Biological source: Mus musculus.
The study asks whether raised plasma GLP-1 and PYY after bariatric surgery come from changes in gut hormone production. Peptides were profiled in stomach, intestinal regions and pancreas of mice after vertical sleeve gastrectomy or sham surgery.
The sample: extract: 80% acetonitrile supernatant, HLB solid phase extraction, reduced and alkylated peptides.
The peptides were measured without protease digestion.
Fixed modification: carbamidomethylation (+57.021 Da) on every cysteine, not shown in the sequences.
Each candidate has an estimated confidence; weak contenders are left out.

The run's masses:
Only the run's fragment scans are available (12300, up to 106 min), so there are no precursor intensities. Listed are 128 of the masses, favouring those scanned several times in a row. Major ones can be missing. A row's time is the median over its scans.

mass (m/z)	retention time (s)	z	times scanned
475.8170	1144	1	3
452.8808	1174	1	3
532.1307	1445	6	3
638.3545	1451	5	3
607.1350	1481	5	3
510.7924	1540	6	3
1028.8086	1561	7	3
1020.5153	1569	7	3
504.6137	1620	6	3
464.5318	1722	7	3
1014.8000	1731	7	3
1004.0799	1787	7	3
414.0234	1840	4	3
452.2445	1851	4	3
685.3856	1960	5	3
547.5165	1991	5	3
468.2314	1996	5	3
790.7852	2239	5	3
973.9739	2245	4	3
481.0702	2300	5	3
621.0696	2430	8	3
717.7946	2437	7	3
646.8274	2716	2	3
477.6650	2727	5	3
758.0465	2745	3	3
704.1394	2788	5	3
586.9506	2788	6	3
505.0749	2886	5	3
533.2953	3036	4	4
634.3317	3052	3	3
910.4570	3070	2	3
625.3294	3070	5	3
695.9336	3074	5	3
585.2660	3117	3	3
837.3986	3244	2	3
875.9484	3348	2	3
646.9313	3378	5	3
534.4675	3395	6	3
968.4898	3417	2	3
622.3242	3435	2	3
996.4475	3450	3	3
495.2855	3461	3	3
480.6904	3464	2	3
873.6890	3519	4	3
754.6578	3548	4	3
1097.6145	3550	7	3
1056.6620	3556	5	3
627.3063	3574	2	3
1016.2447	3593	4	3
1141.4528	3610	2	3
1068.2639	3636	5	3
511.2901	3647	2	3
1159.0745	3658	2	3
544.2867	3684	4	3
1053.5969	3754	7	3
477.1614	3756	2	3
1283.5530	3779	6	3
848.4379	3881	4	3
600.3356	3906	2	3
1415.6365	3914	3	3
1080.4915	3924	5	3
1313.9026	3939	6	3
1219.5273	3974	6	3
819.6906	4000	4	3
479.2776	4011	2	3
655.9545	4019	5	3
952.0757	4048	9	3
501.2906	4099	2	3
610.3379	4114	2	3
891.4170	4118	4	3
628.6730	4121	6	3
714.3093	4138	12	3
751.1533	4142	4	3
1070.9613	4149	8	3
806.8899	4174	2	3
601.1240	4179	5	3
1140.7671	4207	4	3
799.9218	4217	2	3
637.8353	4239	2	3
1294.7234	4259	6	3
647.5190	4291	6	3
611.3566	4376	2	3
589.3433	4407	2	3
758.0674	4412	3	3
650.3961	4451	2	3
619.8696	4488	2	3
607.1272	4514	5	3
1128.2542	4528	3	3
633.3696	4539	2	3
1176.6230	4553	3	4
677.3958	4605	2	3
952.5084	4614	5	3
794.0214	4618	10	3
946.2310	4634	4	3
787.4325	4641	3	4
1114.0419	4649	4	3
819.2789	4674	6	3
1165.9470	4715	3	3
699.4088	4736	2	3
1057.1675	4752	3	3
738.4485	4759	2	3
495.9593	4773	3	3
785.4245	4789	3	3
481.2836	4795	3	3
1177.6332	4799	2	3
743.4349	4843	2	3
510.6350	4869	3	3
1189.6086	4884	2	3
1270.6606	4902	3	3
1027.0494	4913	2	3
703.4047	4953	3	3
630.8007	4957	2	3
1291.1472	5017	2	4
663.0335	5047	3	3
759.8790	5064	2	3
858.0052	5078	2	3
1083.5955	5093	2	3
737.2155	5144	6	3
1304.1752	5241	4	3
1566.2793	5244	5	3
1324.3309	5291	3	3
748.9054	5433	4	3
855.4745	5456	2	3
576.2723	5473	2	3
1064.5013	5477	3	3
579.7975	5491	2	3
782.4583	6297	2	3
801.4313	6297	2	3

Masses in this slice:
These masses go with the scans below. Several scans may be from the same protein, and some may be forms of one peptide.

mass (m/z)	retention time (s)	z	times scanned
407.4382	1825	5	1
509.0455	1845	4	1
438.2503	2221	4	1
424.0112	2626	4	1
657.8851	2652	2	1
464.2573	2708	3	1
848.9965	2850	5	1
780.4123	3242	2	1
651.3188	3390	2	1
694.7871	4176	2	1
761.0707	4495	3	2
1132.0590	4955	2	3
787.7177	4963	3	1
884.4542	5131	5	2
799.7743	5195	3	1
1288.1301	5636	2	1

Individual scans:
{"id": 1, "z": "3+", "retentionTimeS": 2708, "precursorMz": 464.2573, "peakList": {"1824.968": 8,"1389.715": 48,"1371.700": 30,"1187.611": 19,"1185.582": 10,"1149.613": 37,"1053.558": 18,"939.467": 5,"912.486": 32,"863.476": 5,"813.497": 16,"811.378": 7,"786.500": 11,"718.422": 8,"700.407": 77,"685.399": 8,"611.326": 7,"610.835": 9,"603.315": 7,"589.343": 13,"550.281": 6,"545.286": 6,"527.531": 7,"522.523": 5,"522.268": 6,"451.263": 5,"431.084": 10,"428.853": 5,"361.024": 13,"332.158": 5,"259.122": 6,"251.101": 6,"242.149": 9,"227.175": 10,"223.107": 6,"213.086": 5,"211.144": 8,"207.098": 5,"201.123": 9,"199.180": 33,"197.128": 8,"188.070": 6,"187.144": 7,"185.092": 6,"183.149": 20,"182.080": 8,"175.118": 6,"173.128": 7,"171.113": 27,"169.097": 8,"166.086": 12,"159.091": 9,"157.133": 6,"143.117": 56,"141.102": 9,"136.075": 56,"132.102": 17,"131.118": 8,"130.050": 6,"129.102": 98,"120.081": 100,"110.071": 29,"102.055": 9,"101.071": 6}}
ID: GLAPLKALDDKSY
Reliability: fairly confident, 90%
Protein: Alkaline phosphatase (Alpi, F8VPQ6)
What each peak is:
ion	m/z
imm Y	136.08
a(2)	143.12
b(2)	171.11
y(1)	182.08
b(3)	242.15
y(2)-H2O	251.10
y(11)²⁺	610.84
y(7)	811.38
y(8)	939.47
y(10)	1149.61

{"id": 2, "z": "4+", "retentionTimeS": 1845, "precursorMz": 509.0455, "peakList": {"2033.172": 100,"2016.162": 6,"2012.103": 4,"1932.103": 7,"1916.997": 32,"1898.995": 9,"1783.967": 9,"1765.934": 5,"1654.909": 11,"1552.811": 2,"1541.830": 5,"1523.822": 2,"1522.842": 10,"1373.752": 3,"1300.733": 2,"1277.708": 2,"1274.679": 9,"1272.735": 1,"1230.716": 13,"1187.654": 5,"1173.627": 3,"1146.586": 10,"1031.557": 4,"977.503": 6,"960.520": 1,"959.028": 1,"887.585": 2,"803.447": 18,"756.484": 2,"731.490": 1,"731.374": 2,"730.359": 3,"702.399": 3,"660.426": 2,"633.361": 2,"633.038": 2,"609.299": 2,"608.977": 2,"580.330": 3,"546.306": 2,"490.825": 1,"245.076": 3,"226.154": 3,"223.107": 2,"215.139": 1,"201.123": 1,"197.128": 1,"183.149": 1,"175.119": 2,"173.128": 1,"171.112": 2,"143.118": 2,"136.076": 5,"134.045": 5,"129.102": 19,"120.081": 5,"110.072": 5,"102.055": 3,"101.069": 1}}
ID: VRIYKVKDLDNRGLSRT
Reliability: fairly confident, 90%
Protein: Dolichyl-diphosphooligosaccharide--protein glycosyltransferase subunit STT3A (Stt3a, P46978)
What each peak is:
ion	m/z
y(1)-H2O	102.06
b(2)-NH3²⁺	120.08
imm Y	136.08
b(5)	660.43
y(7)	803.45
b(7)	887.59
y(16)-NH3²⁺	959.03
y(9)	1031.56
y(10)	1146.59
b(10)	1230.72
y(11)	1274.68
y(12)	1373.75
precursor	2033.17

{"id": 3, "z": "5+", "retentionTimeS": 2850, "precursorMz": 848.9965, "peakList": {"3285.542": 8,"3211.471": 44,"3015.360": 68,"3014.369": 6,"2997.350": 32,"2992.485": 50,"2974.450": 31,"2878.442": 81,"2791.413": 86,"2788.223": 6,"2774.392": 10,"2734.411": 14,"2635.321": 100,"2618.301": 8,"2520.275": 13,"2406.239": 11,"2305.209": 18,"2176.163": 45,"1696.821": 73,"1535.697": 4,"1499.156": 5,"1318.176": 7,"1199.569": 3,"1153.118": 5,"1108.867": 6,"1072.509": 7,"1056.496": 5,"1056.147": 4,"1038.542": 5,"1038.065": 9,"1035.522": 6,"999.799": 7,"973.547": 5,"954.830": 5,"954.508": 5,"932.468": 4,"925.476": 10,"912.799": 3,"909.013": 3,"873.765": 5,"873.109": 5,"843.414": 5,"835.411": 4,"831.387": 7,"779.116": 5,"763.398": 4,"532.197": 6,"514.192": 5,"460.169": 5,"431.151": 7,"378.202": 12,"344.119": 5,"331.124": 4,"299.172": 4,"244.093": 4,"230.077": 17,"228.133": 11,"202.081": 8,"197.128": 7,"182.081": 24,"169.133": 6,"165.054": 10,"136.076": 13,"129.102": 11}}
ID: not identified

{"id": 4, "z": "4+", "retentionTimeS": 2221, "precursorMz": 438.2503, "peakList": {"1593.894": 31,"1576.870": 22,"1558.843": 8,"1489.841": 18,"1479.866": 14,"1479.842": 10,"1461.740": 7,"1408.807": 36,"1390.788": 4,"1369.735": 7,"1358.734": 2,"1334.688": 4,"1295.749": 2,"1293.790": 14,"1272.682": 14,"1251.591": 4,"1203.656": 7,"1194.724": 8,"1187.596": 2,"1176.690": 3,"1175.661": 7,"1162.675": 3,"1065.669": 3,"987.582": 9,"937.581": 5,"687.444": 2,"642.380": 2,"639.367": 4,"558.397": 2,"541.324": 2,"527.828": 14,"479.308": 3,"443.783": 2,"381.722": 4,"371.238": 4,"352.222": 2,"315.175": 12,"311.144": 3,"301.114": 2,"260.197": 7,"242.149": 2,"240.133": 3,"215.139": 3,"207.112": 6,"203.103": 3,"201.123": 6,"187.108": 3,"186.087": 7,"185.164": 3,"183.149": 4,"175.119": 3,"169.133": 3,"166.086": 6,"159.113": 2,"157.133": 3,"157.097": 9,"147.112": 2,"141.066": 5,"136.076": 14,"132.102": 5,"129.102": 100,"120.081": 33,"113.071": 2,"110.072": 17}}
ID: GVNADVEKHLELGKKL
Reliability: confident, 99%
Protein: DnaJ homolog subfamily C member 3 (Dnajc3, Q91YW3)
What each peak is:
ion	m/z
imm H	110.07
a(2)	129.10
y(1)	132.10
b(2)	157.10
int. NA	186.09
y(2)	260.20
int. NAD	301.11
y(5)	558.40
y(6)	687.44
y(8)	937.58
y(9)	1065.67
y(10)	1194.72
y(11)	1293.79
y(12)	1408.81
y(13)	1479.84
y(14)-NH3	1576.87
y(14)	1593.89

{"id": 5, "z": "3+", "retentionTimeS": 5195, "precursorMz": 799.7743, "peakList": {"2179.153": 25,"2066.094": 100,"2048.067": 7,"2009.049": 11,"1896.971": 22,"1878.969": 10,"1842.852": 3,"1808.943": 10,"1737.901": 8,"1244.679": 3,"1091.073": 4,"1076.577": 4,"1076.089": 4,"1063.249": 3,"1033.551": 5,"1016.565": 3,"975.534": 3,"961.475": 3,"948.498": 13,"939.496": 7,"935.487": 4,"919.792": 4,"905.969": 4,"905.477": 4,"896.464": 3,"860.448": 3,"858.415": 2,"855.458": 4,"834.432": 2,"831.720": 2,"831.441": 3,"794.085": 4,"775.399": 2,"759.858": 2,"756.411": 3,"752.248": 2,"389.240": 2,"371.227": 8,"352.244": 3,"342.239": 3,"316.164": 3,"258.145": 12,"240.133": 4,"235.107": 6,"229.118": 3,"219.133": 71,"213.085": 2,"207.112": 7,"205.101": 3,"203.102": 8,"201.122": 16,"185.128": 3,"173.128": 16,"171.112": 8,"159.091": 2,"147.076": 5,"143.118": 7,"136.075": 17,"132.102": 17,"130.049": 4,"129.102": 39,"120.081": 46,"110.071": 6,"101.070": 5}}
ID: FSVSDKTGLVEFARSLASLGLSL
Reliability: fairly confident, 90%
Protein: Bifunctional purine biosynthesis protein ATIC (Atic, Q9CWJ9)
What each peak is:
ion	m/z
imm F	120.08
y(1)	132.10
int. GL-CO	143.12
int. GL	171.11
int. LA	185.13
y(2)-H2O	201.12
a(2)	207.11
y(2)	219.13
int. VE	229.12
b(2)	235.11
int. SLG-H2O	240.13
int. SLG	258.15
b(3)-H2O	316.16
y(4)-H2O	371.23
y(4)	389.24
precursor-NH3³⁺	794.09
b(16)-H2O²⁺	860.45
b(17)-NH3²⁺	896.46
b(9)	935.49
b(18)-H2O²⁺	939.50
b(18)²⁺	948.50
b(20)²⁺	1033.55
b(16)	1737.90
b(17)	1808.94
b(18)-NH3	1878.97
b(19)	2009.05
b(20)-H2O	2048.07
b(20)	2066.09
b(21)	2179.15

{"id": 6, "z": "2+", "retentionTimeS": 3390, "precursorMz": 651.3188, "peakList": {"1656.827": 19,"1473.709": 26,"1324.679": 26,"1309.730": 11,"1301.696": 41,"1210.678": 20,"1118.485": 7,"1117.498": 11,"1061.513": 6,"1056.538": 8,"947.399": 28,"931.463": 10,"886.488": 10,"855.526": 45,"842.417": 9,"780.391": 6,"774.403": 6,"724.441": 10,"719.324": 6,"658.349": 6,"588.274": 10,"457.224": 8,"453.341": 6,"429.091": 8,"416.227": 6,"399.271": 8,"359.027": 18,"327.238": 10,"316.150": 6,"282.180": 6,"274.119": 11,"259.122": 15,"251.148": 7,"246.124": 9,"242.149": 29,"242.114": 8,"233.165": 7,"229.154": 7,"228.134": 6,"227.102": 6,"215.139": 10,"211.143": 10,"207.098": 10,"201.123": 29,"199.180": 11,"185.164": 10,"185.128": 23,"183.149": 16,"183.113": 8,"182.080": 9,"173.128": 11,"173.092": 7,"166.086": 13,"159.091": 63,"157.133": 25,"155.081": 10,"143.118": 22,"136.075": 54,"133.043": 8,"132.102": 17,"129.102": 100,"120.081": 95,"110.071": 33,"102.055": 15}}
ID: IAGINNMDGHLF
Reliability: confident, 99%
Protein: Bile salt-activated lipase (Cel, Q64285)
What each peak is:
ion	m/z
imm H	110.07
imm F	120.08
a(2)	157.13
y(1)	166.09
b(2)	185.13
b(3)	242.15
y(3)	416.23
y(5)	588.27
y(6)	719.32
y(8)	947.40
y(10)	1117.50

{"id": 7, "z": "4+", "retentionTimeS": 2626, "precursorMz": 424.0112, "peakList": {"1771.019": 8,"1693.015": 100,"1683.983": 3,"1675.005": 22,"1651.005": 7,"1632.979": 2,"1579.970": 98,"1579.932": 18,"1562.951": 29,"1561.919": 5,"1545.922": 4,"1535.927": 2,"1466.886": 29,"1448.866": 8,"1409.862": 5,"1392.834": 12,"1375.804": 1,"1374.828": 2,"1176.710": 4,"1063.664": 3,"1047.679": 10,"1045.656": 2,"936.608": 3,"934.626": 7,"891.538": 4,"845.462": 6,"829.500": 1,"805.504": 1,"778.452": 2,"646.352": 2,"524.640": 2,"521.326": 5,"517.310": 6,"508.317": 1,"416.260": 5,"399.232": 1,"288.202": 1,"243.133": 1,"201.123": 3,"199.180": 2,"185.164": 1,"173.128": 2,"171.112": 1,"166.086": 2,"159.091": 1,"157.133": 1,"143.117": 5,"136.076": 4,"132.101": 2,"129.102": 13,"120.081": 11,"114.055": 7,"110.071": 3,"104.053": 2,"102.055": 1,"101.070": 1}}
ID: [+42.0106]-AGLPRRIIKETQRL
Reliability: confident, 99%
Protein: Ubiquitin-conjugating enzyme E2 N (Ube2n, P61089)
What each peak is:
ion	m/z
imm Q	101.07
imm E	102.06
b(1)	114.06
y(1)	132.10
y(2)	288.20
y(3)-NH3	399.23
y(3)	416.26
y(12)³⁺	508.32
y(4)	517.31
y(5)	646.35
b(9)	1047.68
b(10)	1176.71
y(11)-NH3	1392.83
y(11)	1409.86
b(13)	1561.92
y(13)-NH3	1562.95
y(13)	1579.97
precursor	1693.02

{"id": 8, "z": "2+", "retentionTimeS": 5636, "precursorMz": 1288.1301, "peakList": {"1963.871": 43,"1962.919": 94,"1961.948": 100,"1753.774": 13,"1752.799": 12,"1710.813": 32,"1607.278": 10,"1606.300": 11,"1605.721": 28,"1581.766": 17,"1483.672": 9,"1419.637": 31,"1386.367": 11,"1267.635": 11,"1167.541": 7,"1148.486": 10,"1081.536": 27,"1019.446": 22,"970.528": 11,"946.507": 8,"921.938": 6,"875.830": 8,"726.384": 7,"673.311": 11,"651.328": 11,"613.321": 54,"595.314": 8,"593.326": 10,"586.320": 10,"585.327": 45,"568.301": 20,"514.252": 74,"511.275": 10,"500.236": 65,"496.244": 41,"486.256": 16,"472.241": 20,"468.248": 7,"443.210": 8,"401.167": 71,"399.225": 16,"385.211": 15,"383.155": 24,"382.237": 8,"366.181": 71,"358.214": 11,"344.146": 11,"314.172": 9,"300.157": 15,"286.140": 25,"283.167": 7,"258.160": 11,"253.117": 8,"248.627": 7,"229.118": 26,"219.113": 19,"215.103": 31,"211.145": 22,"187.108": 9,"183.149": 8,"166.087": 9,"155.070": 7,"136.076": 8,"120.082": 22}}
ID: VDVEGIPLFWSIAEHWSQVESF
Reliability: confident, 99%
Protein: Sulfotransferase 1 family member D1 (Sult1d1, Q3UZZ6)
What each peak is:
ion	m/z
imm F	120.08
y(1)	166.09
a(2)	187.11
b(2)	215.10
y(2)	253.12
int. VEG	286.14
int. EGI	300.16
b(3)	314.17
int. DVE	344.15
int. PLF	358.21
int. VEGI	399.23
int. DVEG	401.17
b(4)	443.21
a(5)	472.24
b(5)	500.24
b(6)-H2O	595.31
b(6)	613.32
b(9)	970.53
y(8)	1019.45
y(9)	1148.49
y(12)	1419.64
y(13)	1605.72
y(14)	1752.80
y(16)	1962.92

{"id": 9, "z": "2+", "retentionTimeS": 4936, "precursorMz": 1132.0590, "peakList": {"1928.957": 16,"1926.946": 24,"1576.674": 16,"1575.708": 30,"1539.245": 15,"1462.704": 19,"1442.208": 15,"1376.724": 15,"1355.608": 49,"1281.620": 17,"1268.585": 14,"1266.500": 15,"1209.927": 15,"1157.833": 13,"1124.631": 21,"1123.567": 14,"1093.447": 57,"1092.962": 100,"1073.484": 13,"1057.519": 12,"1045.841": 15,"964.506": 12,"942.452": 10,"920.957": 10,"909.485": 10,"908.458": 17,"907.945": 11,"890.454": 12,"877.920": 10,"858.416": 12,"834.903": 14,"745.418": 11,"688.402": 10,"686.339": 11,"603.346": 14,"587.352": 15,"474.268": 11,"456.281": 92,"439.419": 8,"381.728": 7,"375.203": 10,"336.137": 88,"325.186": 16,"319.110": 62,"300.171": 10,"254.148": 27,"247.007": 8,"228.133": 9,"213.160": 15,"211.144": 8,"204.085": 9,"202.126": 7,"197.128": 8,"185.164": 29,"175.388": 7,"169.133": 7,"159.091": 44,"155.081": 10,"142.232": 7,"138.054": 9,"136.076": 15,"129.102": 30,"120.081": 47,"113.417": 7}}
ID: VIFGGLTGYSSDDINKFLWM
Reliability: confident, 99%
Protein: Dolichyl-diphosphooligosaccharide--protein glycosyltransferase subunit STT3A (Stt3a, P46978)
What each peak is:
ion	m/z
imm F	120.08
imm Y	136.08
imm W	159.09
a(2)	185.16
b(2)	213.16
int. GGL	228.13
y(2)	336.14
int. IFGG	375.20
b(5)	474.27
b(6)	587.35
b(7)	688.40
b(8)	745.42
b(9)-H2O	890.45
b(17)²⁺	907.95
b(18)²⁺	964.51
b(19)²⁺	1057.52
precursor-NH3²⁺	1123.57
y(10)	1268.59
y(11)	1355.61
y(13)	1575.71

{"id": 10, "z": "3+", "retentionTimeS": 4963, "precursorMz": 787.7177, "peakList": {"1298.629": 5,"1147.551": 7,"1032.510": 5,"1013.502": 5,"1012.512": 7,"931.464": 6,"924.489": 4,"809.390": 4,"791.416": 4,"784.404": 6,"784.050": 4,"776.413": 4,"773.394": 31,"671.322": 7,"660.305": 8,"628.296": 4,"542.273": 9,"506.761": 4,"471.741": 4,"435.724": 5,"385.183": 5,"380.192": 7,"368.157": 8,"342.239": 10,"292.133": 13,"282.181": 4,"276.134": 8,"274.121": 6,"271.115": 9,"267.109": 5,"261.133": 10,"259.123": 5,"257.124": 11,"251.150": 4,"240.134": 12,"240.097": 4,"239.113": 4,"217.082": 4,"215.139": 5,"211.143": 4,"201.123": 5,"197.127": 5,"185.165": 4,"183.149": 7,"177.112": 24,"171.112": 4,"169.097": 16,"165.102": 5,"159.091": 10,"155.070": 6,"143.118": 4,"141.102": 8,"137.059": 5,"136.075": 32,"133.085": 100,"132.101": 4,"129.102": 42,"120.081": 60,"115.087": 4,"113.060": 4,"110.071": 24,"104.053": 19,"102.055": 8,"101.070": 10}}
ID: FQQQQLPAAMADTFLEHLCL
Reliability: confident, 99%
Protein: Pyruvate kinase PKLR (Pklr, P53657)
What each peak is:
ion	m/z
imm Q	101.07
imm E	102.06
imm M	104.05
imm H	110.07
imm F	120.08
y(1)	132.10
int. PAA	240.13
y(2)-H2O	274.12
b(2)	276.13
int. LPA	282.18
y(2)	292.13
int. LEH	380.19
int. QQQ	385.18
y(4)	542.27
b(5)	660.31
y(5)	671.32
b(6)	773.39
y(6)	784.40
y(7)	931.46
b(9)	1012.51
y(8)	1032.51
y(9)	1147.55

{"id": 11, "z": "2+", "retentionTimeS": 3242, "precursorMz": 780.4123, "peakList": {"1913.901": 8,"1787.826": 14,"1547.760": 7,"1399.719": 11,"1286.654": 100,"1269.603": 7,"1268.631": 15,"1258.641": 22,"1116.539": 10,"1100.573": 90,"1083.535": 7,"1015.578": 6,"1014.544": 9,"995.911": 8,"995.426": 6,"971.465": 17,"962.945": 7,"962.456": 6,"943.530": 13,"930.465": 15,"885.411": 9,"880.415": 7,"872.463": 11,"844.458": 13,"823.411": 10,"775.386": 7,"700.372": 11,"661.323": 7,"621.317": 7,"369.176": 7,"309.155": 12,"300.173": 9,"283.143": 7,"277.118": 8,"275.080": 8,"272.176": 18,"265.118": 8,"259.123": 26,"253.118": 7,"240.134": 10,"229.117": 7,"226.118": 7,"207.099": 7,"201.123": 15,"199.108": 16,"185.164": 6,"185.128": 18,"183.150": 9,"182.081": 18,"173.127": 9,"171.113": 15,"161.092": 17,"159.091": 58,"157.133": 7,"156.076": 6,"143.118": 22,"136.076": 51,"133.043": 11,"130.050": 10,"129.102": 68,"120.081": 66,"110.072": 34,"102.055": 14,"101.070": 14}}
ID: GLSSNSAVRVEWIAA
Reliability: confident, 99%
Protein: CDGSH iron-sulfur domain-containing protein 1 (Cisd1, Q91WS0)
What each peak is:
ion	m/z
imm E	102.06
a(2)	143.12
imm W	159.09
y(2)	161.09
b(2)	171.11
b(3)-H2O	240.13
b(13)²⁺	700.37
y(7)	844.46
b(9)	872.46
y(8)	943.53
b(11)-NH3	1083.54
b(11)	1100.57
b(12)-H2O	1268.63
b(12)-NH3	1269.60
b(12)	1286.65
b(13)	1399.72

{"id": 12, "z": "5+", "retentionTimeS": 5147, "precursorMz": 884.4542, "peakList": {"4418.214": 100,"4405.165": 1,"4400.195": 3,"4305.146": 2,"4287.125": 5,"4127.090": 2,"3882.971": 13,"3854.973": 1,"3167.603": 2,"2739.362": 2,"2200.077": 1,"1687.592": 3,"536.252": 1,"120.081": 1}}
ID: no peptide assigned

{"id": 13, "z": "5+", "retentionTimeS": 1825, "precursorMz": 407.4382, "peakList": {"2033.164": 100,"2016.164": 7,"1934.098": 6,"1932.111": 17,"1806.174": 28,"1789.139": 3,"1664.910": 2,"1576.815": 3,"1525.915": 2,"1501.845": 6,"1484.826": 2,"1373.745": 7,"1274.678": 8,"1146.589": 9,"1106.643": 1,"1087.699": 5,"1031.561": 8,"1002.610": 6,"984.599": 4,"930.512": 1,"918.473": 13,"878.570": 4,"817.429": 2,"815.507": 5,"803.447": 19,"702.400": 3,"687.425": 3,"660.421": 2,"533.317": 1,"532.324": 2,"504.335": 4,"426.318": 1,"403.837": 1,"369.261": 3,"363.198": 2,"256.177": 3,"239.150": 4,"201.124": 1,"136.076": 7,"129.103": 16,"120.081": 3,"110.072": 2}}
The same neutral mass as scan 2, in a different charge state and at about the same time. Shared peaks include that scan's b(5), y(7), y(9), y(10), y(11) and y(12).
ID: VRIYKVKDLDNRGLSRT
Reliability: confident, 99%
Protein: Dolichyl-diphosphooligosaccharide--protein glycosyltransferase subunit STT3A (Stt3a, P46978)
What each peak is:
ion	m/z
imm Y	136.08
b(2)-NH3	239.15
b(2)	256.18
y(3)	363.20
b(3)	369.26
precursor-H2O⁵⁺	403.84
b(4)	532.32
b(5)	660.42
y(7)	803.45
y(8)	918.47
b(8)-H2O	984.60
b(8)	1002.61
y(9)	1031.56
y(10)	1146.59
y(11)	1274.68
y(12)	1373.75
y(13)-NH3	1484.83
y(13)	1501.85
y(14)	1664.91
y(16)	1934.10
precursor	2033.16

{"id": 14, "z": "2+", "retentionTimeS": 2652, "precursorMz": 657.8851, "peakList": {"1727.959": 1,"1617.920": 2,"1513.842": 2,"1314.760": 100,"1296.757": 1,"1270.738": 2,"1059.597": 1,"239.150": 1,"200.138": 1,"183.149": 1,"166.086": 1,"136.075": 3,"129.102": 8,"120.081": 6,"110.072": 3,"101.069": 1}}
ID: VRVWQVTIGTR
Reliability: tentative, 60%
Other contenders: another sequence or form, tentative, 40%
Protein: Small ribosomal subunit protein RACK1 (Rack1, P68040), if the peptide is right
What each peak is:
ion	m/z
b(2)-NH3	239.15
y(9)	1059.60
precursor	1314.76

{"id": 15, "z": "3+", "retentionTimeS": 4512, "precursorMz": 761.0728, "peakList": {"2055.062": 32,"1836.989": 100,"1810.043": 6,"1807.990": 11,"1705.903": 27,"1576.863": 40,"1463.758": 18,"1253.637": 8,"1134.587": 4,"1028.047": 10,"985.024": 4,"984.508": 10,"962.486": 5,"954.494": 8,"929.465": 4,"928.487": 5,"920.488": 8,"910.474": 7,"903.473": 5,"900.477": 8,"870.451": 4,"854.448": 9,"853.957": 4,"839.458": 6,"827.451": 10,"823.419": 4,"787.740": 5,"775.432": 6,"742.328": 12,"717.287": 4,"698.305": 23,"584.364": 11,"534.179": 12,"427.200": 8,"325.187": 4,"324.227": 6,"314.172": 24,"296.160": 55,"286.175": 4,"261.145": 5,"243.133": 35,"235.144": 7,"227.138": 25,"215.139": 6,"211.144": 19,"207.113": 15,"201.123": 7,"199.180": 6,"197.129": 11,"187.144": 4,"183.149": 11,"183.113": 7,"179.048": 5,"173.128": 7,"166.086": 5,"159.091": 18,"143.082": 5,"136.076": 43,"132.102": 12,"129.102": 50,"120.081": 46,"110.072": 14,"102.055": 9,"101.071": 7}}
ID: [+42.0106]-ALSMPLNGLKEEDKEPLIEL
Reliability: fairly confident, 90%
Protein: Chloride intracellular channel protein 4 (Clic4, Q9QYB1)
What each peak is:
ion	m/z
imm E	102.06
y(1)	132.10
b(2)	227.14
y(2)-H2O	243.13
y(2)	261.15
a(3)	286.18
b(3)-H2O	296.16
b(3)	314.17
int. PLI	324.23
int. PLN	325.19
b(4)-H2O	427.20
y(5)	584.36
b(17)²⁺	954.49
y(17)²⁺	984.51
y(18)²⁺	1028.05
y(16)	1836.99
y(18)	2055.06

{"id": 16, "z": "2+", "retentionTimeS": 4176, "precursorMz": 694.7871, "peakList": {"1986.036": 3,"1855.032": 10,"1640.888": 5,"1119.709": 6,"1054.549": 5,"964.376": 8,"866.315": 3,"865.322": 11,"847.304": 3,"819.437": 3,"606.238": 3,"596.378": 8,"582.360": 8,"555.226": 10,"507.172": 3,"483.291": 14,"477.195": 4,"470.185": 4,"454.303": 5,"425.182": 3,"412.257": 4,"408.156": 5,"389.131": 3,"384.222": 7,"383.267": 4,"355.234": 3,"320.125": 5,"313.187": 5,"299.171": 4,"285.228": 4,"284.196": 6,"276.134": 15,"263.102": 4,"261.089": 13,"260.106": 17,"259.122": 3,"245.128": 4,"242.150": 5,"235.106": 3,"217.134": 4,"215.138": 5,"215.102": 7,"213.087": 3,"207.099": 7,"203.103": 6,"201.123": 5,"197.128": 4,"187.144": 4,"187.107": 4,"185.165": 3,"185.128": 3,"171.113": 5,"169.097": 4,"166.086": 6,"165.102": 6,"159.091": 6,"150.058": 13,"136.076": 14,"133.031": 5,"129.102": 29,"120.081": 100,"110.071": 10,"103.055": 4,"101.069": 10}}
ID: VDFDEGSDVFQM
Reliability: confident, 99%
Protein: Dolichyl-diphosphooligosaccharide--protein glycosyltransferase subunit MAGT1 (Magt1, Q9CQY5)
What each peak is:
ion	m/z
imm Q	101.07
imm F	120.08
y(1)	150.06
a(2)	187.11
b(2)	215.10
y(2)-H2O	260.11
y(2)-NH3	261.09
int. DEGS	389.13
y(3)-NH3	408.16
y(3)	425.18
b(4)	477.20
int. DFDE	507.17
b(5)	606.24
b(8)-H2O	847.30
b(8)	865.32
b(9)	964.38

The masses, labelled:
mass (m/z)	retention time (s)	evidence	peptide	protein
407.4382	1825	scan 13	VRIYKVKDLDNRGLSRT	Stt3a
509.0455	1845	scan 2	VRIYKVKDLDNRGLSRT	Stt3a
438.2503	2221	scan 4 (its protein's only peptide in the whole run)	GVNADVEKHLELGKKL	Dnajc3 (rests on one peptide)
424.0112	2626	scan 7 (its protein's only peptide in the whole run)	[+42.0106]-AGLPRRIIKETQRL	Ube2n (rests on one peptide)
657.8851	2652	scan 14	VRVWQVTIGTR (uncertain)	Rack1, if the peptide is right
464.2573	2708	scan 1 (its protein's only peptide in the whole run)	GLAPLKALDDKSY	Alpi (rests on one peptide)
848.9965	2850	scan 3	unknown	-
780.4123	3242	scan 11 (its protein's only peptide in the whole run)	GLSSNSAVRVEWIAA	Cisd1 (rests on one peptide)
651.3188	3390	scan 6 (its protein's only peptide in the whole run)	IAGINNMDGHLF	Cel (rests on one peptide)
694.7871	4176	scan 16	VDFDEGSDVFQM	Magt1
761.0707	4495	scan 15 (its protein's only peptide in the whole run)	[+42.0106]-ALSMPLNGLKEEDKEPLIEL	Clic4 (rests on one peptide)
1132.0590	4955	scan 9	VIFGGLTGYSSDDINKFLWM	Stt3a
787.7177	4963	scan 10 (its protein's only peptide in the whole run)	FQQQQLPAAMADTFLEHLCL	Pklr (rests on one peptide)
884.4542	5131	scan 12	unknown	-
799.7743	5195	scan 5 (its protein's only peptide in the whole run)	FSVSDKTGLVEFARSLASLGLSL	Atic (rests on one peptide)
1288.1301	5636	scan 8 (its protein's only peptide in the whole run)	VDVEGIPLFWSIAEHWSQVESF	Sult1d1 (rests on one peptide)

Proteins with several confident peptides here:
- Scans 2, 9 and 13: 2 peptides of Dolichyl-diphosphooligosaccharide--protein glycosyltransferase subunit STT3A (Stt3a, P46978). These scans cover residues 580-599 and 689-705 of its 705 residues.